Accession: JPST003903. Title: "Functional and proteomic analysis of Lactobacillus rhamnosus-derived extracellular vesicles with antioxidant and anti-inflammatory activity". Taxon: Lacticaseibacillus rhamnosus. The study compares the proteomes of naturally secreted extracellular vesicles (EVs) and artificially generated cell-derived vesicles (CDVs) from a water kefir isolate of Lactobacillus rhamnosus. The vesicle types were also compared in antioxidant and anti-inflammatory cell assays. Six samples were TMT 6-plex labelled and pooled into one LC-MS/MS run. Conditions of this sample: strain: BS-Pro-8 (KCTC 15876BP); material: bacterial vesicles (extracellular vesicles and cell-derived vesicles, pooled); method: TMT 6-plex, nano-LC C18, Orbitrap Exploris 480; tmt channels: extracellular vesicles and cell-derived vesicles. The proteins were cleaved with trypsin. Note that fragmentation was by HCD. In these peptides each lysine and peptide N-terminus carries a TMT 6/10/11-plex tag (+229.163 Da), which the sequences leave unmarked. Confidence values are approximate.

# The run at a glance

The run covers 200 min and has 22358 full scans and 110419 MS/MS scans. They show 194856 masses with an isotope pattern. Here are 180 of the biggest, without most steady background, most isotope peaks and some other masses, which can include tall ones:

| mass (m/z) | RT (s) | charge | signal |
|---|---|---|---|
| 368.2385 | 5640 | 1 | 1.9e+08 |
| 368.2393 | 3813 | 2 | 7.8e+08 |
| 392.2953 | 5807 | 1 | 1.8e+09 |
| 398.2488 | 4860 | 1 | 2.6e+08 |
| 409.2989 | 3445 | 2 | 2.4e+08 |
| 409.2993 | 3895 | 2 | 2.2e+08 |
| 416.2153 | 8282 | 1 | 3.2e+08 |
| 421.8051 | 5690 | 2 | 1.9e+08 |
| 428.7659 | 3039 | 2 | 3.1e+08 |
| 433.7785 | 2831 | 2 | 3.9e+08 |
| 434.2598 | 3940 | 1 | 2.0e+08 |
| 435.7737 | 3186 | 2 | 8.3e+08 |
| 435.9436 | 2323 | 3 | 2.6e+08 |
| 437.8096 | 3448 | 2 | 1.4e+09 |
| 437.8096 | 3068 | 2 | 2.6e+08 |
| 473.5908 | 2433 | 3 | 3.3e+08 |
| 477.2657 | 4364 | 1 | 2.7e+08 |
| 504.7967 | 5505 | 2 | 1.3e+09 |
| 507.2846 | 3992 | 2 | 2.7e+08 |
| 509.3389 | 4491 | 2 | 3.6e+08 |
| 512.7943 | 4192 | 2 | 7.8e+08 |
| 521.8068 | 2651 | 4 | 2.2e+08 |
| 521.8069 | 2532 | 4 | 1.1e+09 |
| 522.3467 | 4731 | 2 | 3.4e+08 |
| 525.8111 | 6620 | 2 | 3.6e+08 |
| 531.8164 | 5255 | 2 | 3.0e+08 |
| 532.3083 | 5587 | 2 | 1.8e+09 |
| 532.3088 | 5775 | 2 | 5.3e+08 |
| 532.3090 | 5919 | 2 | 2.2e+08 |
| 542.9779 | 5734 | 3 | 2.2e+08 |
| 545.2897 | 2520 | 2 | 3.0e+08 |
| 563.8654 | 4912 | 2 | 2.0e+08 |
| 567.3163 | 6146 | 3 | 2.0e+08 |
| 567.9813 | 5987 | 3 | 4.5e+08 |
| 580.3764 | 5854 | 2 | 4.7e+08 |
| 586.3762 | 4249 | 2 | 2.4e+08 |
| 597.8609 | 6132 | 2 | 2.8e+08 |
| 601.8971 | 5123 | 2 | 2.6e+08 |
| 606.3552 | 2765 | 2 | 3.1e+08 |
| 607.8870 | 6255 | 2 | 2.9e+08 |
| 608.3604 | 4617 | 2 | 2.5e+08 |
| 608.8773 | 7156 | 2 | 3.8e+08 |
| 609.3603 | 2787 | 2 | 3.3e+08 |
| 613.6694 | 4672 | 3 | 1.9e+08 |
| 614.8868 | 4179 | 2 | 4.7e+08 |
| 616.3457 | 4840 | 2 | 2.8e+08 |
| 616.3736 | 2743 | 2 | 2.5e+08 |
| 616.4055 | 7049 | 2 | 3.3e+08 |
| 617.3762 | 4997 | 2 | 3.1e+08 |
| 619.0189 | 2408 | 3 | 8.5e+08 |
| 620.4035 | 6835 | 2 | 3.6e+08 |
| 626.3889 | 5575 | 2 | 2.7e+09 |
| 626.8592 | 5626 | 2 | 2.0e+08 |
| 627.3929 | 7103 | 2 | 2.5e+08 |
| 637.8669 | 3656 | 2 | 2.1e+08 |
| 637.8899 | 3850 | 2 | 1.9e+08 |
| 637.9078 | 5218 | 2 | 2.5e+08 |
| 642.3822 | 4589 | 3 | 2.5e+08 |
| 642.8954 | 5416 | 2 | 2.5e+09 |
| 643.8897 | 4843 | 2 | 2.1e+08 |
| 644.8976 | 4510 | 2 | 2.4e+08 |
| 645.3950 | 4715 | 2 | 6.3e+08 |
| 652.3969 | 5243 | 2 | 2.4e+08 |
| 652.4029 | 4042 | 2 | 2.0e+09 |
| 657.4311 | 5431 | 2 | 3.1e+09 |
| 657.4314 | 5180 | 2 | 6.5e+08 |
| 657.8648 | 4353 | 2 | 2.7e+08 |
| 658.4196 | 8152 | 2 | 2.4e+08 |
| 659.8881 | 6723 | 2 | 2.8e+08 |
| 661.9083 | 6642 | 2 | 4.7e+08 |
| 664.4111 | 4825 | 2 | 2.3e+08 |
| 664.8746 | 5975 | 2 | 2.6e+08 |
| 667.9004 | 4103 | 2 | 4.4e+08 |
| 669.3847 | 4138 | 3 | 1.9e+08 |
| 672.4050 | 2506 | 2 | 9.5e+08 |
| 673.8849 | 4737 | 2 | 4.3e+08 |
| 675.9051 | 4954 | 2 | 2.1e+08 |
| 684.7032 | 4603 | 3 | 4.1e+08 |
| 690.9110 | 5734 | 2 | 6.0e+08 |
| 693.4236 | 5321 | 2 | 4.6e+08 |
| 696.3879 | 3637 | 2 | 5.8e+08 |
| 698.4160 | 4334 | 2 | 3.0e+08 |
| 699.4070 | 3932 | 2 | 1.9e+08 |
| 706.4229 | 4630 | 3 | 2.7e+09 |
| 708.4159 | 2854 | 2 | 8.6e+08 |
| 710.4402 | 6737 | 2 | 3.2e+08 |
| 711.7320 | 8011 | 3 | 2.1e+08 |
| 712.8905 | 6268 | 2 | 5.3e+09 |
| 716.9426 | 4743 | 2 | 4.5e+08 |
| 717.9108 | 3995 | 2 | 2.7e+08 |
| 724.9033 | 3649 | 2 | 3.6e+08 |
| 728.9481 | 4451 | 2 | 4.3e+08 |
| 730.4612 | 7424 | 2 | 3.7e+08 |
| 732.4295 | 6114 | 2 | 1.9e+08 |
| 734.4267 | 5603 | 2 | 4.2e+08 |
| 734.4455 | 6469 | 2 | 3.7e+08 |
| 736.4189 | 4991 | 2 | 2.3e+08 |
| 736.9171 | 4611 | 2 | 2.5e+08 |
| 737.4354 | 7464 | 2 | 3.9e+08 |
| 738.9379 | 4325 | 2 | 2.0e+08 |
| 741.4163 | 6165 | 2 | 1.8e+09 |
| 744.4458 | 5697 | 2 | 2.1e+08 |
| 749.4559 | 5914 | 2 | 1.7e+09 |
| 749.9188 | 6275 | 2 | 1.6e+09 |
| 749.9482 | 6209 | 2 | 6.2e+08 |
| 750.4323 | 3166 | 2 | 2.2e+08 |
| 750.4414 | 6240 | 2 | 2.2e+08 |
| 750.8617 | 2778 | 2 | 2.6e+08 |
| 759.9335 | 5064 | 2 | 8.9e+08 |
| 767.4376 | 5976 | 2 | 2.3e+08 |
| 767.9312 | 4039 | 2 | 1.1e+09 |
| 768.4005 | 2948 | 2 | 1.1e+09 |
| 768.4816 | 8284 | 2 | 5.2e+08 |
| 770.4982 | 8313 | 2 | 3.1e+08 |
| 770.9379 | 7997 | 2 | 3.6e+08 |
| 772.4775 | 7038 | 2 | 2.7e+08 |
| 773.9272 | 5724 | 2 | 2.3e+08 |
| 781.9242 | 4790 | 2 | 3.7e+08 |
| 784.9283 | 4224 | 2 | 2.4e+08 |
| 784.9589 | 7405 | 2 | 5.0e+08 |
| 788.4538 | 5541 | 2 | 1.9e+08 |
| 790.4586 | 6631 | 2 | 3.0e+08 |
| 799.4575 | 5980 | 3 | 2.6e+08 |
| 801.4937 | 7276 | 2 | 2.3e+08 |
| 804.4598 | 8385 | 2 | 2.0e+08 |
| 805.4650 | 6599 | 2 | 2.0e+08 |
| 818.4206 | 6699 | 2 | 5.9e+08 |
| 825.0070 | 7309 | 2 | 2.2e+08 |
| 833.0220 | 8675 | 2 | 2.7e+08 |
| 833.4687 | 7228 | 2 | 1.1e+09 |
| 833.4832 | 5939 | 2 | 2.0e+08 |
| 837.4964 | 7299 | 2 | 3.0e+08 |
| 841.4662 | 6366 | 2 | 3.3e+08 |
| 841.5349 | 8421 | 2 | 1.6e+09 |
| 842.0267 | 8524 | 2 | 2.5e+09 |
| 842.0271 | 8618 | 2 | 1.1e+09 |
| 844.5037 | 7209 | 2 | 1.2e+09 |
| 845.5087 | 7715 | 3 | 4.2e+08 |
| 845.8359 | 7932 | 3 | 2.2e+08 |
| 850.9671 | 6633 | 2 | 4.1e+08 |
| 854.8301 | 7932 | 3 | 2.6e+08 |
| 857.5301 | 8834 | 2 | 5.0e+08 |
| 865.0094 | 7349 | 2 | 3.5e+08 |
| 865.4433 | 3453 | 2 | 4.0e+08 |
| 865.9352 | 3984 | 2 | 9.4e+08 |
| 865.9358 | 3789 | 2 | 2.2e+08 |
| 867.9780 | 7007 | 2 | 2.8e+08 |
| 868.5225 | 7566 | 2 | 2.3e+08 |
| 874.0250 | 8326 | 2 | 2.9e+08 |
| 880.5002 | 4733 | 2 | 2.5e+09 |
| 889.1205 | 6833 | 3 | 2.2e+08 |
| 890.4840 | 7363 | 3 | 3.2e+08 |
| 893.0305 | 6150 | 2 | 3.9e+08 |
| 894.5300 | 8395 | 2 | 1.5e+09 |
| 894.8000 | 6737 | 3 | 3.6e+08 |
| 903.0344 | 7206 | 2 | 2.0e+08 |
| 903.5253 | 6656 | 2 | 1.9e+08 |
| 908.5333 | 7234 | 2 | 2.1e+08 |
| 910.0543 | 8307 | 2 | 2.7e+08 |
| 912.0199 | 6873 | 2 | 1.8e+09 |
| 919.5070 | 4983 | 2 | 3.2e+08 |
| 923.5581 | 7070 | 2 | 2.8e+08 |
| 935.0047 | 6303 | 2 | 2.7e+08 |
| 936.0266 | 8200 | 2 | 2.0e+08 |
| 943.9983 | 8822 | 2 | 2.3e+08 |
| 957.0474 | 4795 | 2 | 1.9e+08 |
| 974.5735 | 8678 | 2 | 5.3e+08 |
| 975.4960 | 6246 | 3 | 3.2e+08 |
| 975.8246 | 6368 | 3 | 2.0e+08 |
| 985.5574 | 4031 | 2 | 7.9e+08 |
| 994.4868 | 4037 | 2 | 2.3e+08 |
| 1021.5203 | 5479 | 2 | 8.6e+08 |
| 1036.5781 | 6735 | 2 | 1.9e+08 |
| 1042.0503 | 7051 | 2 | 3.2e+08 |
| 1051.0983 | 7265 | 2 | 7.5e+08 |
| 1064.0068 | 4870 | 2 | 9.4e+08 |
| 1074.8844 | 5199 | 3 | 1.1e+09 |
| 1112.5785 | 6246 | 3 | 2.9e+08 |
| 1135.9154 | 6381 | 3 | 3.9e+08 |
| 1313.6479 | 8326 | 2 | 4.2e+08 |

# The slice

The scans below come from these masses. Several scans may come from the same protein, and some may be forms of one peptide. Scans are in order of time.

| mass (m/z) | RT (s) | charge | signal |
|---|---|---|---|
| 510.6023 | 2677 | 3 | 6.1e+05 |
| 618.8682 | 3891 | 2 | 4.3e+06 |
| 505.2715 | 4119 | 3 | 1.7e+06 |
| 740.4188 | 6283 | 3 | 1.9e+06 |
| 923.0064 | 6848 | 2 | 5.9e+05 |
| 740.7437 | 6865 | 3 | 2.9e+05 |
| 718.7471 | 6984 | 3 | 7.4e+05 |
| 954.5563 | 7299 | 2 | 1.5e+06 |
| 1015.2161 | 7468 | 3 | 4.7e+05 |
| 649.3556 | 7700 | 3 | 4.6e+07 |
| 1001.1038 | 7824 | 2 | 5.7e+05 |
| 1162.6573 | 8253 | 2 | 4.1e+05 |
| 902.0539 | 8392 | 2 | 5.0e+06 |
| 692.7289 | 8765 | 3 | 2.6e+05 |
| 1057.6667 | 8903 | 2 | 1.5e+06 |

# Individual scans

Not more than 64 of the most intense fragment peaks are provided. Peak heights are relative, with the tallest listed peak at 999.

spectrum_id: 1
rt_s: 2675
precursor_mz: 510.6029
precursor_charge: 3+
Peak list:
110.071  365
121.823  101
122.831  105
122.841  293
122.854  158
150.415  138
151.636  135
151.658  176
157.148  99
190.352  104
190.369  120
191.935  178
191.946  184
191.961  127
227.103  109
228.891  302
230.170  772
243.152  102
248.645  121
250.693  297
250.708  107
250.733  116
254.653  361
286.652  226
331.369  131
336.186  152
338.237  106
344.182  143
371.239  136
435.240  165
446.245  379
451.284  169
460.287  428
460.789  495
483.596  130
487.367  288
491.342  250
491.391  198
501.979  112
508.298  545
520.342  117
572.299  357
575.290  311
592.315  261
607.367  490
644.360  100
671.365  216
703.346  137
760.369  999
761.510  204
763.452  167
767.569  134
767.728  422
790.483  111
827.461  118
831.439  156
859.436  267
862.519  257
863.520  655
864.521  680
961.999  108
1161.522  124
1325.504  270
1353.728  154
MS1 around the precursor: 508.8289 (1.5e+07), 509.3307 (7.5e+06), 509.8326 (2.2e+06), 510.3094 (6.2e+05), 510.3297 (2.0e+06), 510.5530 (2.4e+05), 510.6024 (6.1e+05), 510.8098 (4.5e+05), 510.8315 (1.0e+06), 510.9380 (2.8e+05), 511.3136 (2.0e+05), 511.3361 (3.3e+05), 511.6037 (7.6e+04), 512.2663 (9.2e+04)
Sequence: TDEQGVVHM(ox)LR (very strong)
Interpreted peaks:
- b5, 760.369
- cleaved tag, 230.170
- y4-CH4SO, 508.298
- y5-CH4SO, 607.367
- b2, 446.245
- imm. H, 110.071
- y4-CH4SO^2+, 254.653
- y4, 572.299
- b3, 575.290
- b6, 859.436
- y4^2+, 286.652
- y5, 671.365
- y7-CH4SO, 763.452
- y3, 435.240
- a6, 831.439
- y5^2+, 336.186
- b4, 703.346
- y3-CH4SO, 371.239
- y7, 827.461

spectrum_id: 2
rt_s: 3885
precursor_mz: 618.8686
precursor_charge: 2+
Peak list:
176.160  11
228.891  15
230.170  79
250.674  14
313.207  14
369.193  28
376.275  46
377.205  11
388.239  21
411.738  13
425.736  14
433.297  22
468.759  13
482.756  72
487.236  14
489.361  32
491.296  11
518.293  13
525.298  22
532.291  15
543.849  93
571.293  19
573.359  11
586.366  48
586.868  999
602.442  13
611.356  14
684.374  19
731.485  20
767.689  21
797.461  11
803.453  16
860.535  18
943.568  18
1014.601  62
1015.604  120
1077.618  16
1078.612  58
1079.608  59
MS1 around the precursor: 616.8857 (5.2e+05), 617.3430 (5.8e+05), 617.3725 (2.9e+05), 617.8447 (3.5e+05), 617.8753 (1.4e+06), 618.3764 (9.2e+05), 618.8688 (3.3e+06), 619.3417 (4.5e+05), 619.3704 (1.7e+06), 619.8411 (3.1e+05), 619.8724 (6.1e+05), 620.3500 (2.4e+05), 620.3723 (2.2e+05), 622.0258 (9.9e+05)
Sequence: M(ox)GNSILK (strong)
Interpreted peaks:
- cleaved tag, 230.170
- y1, 376.275
- y2, 489.361
- y6, 860.535
- y3, 602.442
- b1, 377.205

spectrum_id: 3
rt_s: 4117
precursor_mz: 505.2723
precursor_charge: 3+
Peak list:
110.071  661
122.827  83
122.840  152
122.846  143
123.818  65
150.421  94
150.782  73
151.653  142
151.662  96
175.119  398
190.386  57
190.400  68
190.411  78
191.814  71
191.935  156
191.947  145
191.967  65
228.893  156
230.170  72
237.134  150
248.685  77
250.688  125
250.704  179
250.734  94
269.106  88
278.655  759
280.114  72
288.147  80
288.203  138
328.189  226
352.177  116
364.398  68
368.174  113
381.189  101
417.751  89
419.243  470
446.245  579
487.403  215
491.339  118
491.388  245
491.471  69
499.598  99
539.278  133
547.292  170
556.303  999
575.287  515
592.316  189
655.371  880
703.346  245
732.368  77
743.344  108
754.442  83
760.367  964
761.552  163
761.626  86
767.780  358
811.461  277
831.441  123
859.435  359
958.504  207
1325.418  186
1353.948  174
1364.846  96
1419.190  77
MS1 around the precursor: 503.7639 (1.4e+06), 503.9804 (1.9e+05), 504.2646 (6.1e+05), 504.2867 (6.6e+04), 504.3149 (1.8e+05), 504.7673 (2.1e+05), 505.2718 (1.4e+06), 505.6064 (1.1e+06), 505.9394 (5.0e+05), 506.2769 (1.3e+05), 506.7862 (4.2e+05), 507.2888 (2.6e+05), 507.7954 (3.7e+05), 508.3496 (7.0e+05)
Against scan 1, this peptide measures about 15.99 Da lighter. Shared peaks include scan 1's b2, b3, b4, b5 and b6. Moved by the same mass, divided by the ion's charge: that scan's y3 to 419.243, y4 to 556.303, y4^2+ to 278.655, y5 to 655.371, y5^2+ to 328.189.
Sequence: TDEQGVVHMLR (very strong)
Interpreted peaks:
- y4, 556.303
- b5, 760.367
- y5, 655.371
- y4^2+, 278.655
- imm. H, 110.071
- b2, 446.245
- b3, 575.287
- y3, 419.243
- y1, 175.119
- b6, 859.435
- y7, 811.461
- b4, 703.346
- y5^2+, 328.189
- b7, 958.504
- a3, 547.292
- internal VH, 237.134
- y2, 288.203
- y4-NH3, 539.278
- a6, 831.441
- internal VHM, 368.174
- b5-NH3, 743.344
- prec-NH3^3+, 499.598
- internal HM, 269.106
- y6, 754.442
- a5, 732.368
- cleaved tag, 230.170

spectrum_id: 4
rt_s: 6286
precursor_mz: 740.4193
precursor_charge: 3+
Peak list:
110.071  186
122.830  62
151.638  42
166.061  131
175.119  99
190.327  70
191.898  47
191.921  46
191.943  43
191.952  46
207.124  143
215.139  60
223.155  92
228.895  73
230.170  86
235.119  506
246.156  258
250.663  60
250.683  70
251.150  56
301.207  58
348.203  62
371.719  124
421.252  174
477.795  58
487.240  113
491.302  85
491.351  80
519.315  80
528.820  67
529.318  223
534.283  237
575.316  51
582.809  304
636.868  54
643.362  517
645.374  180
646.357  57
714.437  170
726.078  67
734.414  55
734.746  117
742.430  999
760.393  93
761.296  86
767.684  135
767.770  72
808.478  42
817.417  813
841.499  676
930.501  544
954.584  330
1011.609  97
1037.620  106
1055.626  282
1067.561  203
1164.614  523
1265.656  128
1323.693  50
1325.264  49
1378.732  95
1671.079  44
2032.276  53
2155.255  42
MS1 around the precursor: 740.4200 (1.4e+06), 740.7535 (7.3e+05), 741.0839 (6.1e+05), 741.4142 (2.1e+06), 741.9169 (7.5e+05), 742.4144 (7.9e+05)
Sequence: ALDNVVLTPHIGNATVEAR (very strong)
Interpreted peaks:
- b5, 742.430
- y8, 817.417
- b6, 841.499
- y9, 930.501
- y11, 1164.614
- b4, 643.362
- internal PH, 235.119
- b7, 954.584
- y11^2+, 582.809
- b8, 1055.626
- y2, 246.156
- y10^2+, 534.283
- b3, 529.318
- y10, 1067.561
- imm. H, 110.071
- b10^2+, 645.374
- a5, 714.437
- internal PH-CO, 207.124
- y12, 1265.656
- prec-NH3^3+, 734.746
- b8-H2O, 1037.620
- y1, 175.119
- y7, 760.393
- internal HI-CO, 223.155
- cleaved tag, 230.170
- internal PHI, 348.203
- internal LT, 215.139
- b1, 301.207
- y6, 646.357
- internal HI, 251.150
- prec-H2O^3+, 734.414
- y5, 575.316

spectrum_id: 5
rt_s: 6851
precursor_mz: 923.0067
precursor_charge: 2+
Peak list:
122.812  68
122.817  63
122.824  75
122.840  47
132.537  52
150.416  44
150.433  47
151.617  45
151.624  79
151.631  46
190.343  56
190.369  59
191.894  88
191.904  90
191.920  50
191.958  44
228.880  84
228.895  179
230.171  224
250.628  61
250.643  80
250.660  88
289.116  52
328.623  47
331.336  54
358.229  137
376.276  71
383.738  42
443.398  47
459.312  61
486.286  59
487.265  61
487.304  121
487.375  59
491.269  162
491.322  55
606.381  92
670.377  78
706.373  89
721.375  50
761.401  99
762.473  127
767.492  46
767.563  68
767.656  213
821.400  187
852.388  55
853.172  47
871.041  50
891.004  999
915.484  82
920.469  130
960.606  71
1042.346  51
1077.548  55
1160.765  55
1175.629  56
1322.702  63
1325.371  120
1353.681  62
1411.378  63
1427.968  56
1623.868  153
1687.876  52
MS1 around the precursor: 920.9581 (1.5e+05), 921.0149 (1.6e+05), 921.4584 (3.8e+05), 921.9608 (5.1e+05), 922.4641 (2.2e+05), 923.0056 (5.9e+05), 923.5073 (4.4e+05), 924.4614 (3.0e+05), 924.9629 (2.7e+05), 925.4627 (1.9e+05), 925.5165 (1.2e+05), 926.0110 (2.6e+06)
Sequence: QQGYDVVGVFM(ox)K (strong)
Interpreted peaks:
- prec-CH4SO^2+, 891.004
- cleaved tag, 230.171
- b5, 821.400
- b1, 358.229
- b6, 920.469
- y5-CH4SO, 762.473
- y3-CH4SO, 606.381
- b4, 706.373
- y3, 670.377
- y7-CH4SO, 960.606
- y1, 376.276
- b10, 1322.702
- y2-CH4SO, 459.312
- b2, 486.286
- b9, 1175.629

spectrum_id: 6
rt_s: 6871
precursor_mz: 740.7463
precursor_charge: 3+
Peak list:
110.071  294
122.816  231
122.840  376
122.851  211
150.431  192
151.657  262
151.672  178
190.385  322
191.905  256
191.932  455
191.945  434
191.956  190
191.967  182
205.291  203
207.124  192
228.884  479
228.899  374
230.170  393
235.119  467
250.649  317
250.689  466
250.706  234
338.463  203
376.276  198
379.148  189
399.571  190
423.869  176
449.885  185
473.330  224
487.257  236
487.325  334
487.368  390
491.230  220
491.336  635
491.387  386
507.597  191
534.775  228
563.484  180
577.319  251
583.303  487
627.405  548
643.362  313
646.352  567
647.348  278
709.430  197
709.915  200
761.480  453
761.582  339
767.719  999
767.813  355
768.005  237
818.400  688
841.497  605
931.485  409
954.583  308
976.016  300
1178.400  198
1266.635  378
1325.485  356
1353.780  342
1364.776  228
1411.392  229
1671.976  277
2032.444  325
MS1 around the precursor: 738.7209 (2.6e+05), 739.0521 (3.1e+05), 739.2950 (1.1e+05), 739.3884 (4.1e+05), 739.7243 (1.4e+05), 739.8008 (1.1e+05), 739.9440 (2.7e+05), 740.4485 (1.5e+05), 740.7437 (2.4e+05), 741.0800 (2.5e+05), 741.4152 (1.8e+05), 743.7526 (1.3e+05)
Relative to scan 4, this peptide measures about 0.98 Da heavier. The peaks in common include that scan's b4, b6, b7 and y6. Moved by the same mass, divided by the ion's charge: scan 4's y8 to 818.400, y9 to 931.485, y10^2+ to 534.775, y11^2+ to 583.303, y12 to 1266.635.
Sequence: ALDNVVLTPHIGN(deam)ATVEAR (strong)
Interpreted peaks:
- y8, 818.400
- b6, 841.497
- y6, 646.352
- y11^2+, 583.303
- y9, 931.485
- cleaved tag, 230.170
- y12, 1266.635
- b4, 643.362
- b7, 954.583
- imm. H, 110.071
- y10^2+, 534.775

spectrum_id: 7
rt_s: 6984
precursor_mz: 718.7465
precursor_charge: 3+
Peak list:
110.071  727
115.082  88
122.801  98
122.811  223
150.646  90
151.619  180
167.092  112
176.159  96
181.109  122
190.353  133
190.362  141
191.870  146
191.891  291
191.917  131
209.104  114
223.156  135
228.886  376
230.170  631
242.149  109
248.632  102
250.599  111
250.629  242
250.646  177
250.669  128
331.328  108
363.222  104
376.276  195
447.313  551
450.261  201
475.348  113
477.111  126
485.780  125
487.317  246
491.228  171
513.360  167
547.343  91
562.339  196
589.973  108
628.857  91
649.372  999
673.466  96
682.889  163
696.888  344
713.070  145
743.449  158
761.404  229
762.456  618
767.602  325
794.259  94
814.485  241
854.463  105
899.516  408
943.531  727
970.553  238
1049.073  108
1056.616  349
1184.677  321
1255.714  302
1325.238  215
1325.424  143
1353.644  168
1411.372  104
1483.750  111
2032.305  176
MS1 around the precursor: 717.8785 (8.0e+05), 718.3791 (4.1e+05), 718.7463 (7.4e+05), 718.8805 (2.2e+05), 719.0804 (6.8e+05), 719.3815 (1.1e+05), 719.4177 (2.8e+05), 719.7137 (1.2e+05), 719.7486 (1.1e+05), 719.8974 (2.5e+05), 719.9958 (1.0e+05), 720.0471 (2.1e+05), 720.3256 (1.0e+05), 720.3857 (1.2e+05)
Sequence: GLITEAELQAHLSDAK (very strong)
Interpreted peaks:
- y4, 649.372
- imm. H, 110.071
- b7, 943.531
- cleaved tag, 230.170
- y5, 762.456
- y2, 447.313
- y6, 899.516
- b8, 1056.616
- b11^2+, 696.888
- b9, 1184.677
- b10, 1255.714
- b6, 814.485
- y7, 970.553
- y6^2+, 450.261
- y3, 562.339
- y1, 376.276
- b3, 513.360
- b5, 743.449
- prec-NH3^3+, 713.070
- y7^2+, 485.780
- internal AH-CO, 181.109
- internal AH, 209.104
- internal LQ, 242.149
- b14^2+, 854.463

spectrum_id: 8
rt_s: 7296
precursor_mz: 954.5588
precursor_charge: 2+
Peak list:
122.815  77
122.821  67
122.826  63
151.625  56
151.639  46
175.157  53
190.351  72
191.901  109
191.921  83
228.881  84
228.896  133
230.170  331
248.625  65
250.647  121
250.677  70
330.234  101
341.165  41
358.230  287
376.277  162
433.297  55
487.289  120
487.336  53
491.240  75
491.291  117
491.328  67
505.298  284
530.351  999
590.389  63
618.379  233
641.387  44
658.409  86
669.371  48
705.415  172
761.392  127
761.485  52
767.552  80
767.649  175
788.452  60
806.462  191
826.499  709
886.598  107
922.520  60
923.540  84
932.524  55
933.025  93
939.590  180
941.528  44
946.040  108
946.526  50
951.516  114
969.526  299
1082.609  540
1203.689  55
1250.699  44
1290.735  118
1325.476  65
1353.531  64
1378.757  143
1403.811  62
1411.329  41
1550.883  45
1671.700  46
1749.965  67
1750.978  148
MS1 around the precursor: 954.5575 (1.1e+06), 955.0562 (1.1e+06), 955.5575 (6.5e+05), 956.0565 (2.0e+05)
Sequence: QFLSTYLPAQPGK (very strong)
Interpreted peaks:
- y3, 530.351
- y6, 826.499
- b7, 1082.609
- cleaved tag, 230.170
- b6, 969.526
- b1, 358.230
- b2, 505.298
- b3, 618.379
- b5, 806.462
- y7, 939.590
- b4, 705.415
- y1, 376.277
- b10, 1378.757
- b2-H2O, 487.289
- y10, 1290.735
- b6-H2O, 951.516
- prec-NH3^2+, 946.040
- a1, 330.234
- y4, 658.409
- a3, 590.389
- y11, 1403.811
- b5-H2O, 788.452
- y9, 1203.689
- y2, 433.297
- y12, 1550.883
- y4-NH3, 641.387
- a6, 941.528
- b9, 1250.699

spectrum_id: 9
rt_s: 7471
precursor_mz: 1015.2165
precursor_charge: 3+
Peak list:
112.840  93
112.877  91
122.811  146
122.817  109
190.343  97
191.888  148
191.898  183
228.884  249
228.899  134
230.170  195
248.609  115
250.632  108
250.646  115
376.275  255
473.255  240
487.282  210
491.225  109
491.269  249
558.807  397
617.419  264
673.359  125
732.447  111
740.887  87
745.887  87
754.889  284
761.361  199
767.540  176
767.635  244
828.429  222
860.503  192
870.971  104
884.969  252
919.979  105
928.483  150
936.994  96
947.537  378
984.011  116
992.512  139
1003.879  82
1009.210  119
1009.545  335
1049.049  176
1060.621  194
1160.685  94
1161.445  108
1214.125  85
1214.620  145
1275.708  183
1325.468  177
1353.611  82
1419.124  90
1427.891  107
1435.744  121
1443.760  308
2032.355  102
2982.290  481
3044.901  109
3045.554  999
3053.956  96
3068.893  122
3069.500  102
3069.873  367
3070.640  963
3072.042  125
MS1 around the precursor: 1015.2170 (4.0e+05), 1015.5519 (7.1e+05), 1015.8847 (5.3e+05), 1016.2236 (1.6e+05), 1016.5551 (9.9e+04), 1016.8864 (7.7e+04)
Sequence: GADGNKDQTYFLSQLSQDQLK (very strong)
Interpreted peaks:
- b7^2+, 558.807
- y6, 947.537
- prec-NH3^3+, 1009.545
- b10^2+, 754.889
- y3, 617.419
- y1, 376.275
- b12^2+, 884.969
- b3, 473.255
- b11^2+, 828.429
- cleaved tag, 230.170
- y7, 1060.621
- y5, 860.503
- y9, 1275.708
- b15^2+, 1049.049
- b13^2+, 928.483
- b14^2+, 992.512
- b9^2+, 673.359
- prec-H2O^3+, 1009.210
- y4, 732.447
- b10-H2O^2+, 745.887

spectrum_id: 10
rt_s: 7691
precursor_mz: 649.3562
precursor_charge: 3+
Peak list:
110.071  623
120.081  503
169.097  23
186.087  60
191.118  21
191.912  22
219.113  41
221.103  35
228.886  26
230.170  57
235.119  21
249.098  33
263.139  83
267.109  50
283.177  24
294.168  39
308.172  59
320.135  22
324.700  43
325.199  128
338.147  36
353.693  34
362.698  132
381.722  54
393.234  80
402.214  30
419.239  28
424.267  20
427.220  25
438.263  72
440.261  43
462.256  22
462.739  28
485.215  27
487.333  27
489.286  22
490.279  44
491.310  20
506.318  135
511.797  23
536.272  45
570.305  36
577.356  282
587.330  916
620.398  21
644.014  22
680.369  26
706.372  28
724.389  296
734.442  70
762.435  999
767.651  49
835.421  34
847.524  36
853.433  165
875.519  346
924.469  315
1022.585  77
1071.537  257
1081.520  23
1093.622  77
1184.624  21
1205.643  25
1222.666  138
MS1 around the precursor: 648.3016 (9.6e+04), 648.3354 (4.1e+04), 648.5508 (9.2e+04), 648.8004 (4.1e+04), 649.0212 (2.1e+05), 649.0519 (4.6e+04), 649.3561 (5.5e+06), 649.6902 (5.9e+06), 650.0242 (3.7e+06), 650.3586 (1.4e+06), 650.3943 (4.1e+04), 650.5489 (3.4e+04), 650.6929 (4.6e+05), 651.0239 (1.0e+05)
Sequence: LYAEM(ox)RFWLDK (strong)
Interpreted peaks:
- imm. F, 120.081
- b3, 577.356
- b5, 853.433
- y7-H2O, 1222.666
- b2, 506.318
- cleaved tag, 230.170
- b5-H2O, 835.421

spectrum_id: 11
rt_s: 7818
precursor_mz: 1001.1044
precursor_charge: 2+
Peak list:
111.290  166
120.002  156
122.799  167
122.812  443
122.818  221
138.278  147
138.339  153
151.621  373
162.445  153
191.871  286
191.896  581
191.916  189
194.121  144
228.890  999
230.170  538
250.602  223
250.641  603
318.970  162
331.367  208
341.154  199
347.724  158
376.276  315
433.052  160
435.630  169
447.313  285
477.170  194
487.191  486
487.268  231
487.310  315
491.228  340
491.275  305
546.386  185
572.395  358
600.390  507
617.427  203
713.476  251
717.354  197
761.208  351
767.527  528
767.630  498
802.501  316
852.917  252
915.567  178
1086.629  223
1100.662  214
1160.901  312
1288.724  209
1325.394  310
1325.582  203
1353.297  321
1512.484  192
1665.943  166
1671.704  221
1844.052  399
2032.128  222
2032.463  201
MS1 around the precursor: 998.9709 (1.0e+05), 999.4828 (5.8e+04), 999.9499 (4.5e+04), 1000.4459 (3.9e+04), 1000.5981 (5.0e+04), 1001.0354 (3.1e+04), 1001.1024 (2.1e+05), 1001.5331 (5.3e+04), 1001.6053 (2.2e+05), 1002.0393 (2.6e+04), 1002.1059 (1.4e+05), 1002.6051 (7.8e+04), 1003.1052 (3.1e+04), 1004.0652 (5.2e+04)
Sequence: TVGIIGMGQIGQAVAK (very strong)
Interpreted peaks:
- cleaved tag, 230.170
- b4, 600.390
- a4, 572.395
- y6, 802.501
- y1, 376.276
- b3, 487.310
- y2, 447.313
- b5, 713.476
- b9, 1086.629
- y9, 1100.662
- y11, 1288.724
- y4, 617.427
- y3, 546.386
- y7, 915.567

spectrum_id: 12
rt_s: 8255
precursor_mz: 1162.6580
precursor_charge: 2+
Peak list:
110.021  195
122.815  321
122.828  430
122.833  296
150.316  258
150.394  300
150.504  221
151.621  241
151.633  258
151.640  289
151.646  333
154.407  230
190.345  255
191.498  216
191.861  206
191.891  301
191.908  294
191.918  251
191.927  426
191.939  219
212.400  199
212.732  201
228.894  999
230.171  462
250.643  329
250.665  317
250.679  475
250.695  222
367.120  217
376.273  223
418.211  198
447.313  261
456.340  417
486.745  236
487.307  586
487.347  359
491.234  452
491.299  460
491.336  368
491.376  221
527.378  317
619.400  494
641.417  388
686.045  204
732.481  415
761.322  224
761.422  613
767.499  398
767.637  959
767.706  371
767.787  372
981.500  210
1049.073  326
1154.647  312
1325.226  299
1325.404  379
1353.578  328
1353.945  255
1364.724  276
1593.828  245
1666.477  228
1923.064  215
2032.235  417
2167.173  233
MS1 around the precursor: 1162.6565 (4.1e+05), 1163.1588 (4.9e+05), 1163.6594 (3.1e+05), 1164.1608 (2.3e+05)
Sequence: LIANYGAGFNNIDITAAK (strong)
Interpreted peaks:
- y4, 619.400
- cleaved tag, 230.171
- b2, 456.340
- y5, 732.481
- b4, 641.417
- b3, 527.378
- b11, 1364.724
- y2, 447.313
- y1, 376.273

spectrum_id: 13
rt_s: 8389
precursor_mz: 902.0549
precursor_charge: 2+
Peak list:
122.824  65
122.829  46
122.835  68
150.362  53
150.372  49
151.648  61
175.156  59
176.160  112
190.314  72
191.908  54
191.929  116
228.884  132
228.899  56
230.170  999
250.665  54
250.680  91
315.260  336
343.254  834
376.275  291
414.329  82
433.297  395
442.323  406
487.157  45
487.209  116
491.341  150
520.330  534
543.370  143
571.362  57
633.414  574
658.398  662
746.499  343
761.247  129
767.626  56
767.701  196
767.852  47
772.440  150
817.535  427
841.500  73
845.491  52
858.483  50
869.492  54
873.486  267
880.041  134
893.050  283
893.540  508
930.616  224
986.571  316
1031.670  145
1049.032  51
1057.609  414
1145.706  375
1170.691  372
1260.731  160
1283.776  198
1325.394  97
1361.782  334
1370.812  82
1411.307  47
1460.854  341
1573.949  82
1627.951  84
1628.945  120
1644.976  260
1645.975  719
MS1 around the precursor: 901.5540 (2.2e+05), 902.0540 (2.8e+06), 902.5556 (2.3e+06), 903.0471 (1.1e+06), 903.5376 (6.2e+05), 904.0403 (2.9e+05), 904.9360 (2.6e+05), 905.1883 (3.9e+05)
Sequence: IVTDNTLAILSGK (very strong)
Interpreted peaks:
- cleaved tag, 230.170
- b1, 343.254
- b4, 658.398
- y4, 633.414
- y3, 520.330
- prec-NH3^2+, 893.540
- y6, 817.535
- b8, 1057.609
- b2, 442.323
- y2, 433.297
- y9, 1145.706
- b9, 1170.691
- y5, 746.499
- y12, 1460.854
- a1, 315.260
- y11, 1361.782
- b7, 986.571
- y1, 376.275
- prec-H2O^2+, 893.050
- b6, 873.486
- y7, 930.616
- b10, 1283.776
- y10, 1260.731
- b5, 772.440
- y8, 1031.670
- b3, 543.370
- a2, 414.329
- b11, 1370.812
- a6, 845.491

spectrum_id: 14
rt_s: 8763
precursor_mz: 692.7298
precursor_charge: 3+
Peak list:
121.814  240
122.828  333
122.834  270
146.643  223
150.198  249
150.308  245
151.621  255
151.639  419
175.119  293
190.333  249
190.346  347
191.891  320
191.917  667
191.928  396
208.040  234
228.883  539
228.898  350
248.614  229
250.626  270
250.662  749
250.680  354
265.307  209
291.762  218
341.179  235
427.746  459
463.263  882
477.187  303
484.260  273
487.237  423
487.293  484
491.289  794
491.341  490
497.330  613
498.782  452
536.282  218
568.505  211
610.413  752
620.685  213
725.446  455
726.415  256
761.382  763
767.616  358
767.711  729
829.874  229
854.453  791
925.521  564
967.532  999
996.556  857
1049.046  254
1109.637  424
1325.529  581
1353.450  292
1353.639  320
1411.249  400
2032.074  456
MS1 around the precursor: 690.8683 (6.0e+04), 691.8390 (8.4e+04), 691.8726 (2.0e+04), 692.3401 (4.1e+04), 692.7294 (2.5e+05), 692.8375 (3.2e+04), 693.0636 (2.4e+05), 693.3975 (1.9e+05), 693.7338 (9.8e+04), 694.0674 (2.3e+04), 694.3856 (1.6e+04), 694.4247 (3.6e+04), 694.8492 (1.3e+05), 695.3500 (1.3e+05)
Sequence: GPLIDEAALLEQLTAHR (very strong)
Interpreted peaks:
- y8, 967.532
- b8, 996.556
- y7, 854.453
- b4, 610.413
- b3, 497.330
- b7, 925.521
- b5, 725.446
- b9, 1109.637
- y1, 175.119
- y4, 484.260

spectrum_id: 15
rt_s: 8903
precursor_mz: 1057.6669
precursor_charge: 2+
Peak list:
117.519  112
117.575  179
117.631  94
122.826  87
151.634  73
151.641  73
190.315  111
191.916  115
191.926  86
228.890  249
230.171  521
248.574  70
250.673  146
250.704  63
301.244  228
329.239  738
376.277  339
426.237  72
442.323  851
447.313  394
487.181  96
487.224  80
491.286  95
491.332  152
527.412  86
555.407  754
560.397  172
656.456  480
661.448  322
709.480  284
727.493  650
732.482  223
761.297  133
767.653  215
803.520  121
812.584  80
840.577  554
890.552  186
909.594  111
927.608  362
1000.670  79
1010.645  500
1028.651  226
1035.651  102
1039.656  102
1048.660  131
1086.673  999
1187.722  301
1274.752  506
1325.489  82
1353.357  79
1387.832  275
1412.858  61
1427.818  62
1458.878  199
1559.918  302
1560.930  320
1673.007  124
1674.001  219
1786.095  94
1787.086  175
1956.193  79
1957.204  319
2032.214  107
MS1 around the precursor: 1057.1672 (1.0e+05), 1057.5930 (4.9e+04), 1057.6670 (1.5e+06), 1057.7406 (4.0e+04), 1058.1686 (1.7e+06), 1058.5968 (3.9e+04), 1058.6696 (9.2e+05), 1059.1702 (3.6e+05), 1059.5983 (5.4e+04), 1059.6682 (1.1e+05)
Sequence: VLITALSTPVSAATLAK (very strong)
Interpreted peaks:
- y9, 1086.673
- b2, 442.323
- b3, 555.407
- b1, 329.239
- b5, 727.493
- b6, 840.577
- cleaved tag, 230.171
- y11, 1274.752
- b8-H2O, 1010.645
- b4, 656.456
- y2, 447.313
- b7, 927.608
- y1, 376.277
- y4, 661.448
- y14 isotope, 1560.930
- y14, 1559.918
- y10, 1187.722
- b5-H2O, 709.480
- y12, 1387.832
- a1, 301.244
- b8, 1028.651
- y5, 732.482
- y15 isotope, 1674.001
- y13, 1458.878
- y7, 890.552
- y16 isotope, 1787.086
- y3, 560.397
- prec-H2O^2+, 1048.660
- y15, 1673.007
- y6, 803.520
- b7-H2O, 909.594
- y16, 1786.095
- a3, 527.412
- a6, 812.584
- internal PVSAA, 426.237

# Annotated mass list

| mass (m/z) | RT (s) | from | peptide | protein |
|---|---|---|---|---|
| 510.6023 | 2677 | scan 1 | TDEQGVVHM(ox)LR | mnmA |
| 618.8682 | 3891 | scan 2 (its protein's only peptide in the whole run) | M(ox)GNSILK | Relaxase (A0A7Y7QIX7) (rests on one peptide) |
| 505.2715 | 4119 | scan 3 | TDEQGVVHMLR | mnmA |
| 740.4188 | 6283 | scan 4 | ALDNVVLTPHIGNATVEAR | Hydroxyacid dehydrogenase (A0A839HPK2) |
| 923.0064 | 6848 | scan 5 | QQGYDVVGVFM(ox)K | mnmA |
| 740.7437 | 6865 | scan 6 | ALDNVVLTPHIGN(deam)ATVEAR | Hydroxyacid dehydrogenase (A0A839HPK2) |
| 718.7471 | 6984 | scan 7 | GLITEAELQAHLSDAK | Hydroxyacid dehydrogenase (A0A839HPK2) |
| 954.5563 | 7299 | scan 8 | QFLSTYLPAQPGK | mnmA |
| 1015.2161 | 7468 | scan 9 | GADGNKDQTYFLSQLSQDQLK | mnmA |
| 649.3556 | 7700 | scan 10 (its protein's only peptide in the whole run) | LYAEM(ox)RFWLDK | Alpha-glucosidase (A0A7Y7QHK5) (rests on one peptide) |
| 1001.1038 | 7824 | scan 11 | TVGIIGMGQIGQAVAK | Hydroxyacid dehydrogenase (A0A839HPK2) |
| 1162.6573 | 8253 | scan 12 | LIANYGAGFNNIDITAAK | Hydroxyacid dehydrogenase (A0A839HPK2) |
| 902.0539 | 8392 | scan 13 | IVTDNTLAILSGK | Hydroxyacid dehydrogenase (A0A839HPK2) |
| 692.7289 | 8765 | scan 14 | GPLIDEAALLEQLTAHR | Hydroxyacid dehydrogenase (A0A839HPK2) |
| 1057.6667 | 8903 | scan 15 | VLITALSTPVSAATLAK | Hydroxyacid dehydrogenase (A0A839HPK2) |

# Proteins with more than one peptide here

- Scans 1, 3, 5, 8 and 9: 4 peptides of tRNA-specific 2-thiouridylase MnmA (mnmA, A0AAX0K3T2). These scans cover residues 32-43, 138-169 and 213-225 of its 377 residues.
- Scans 4, 6, 7, 11, 12, 13, 14 and 15: 7 peptides of Hydroxyacid dehydrogenase (E6L36_13815, A0A839HPK2). These scans cover residues 32-64, 70-87, 148-163, 239-255, 276-294 and 300-312 of its 320 residues.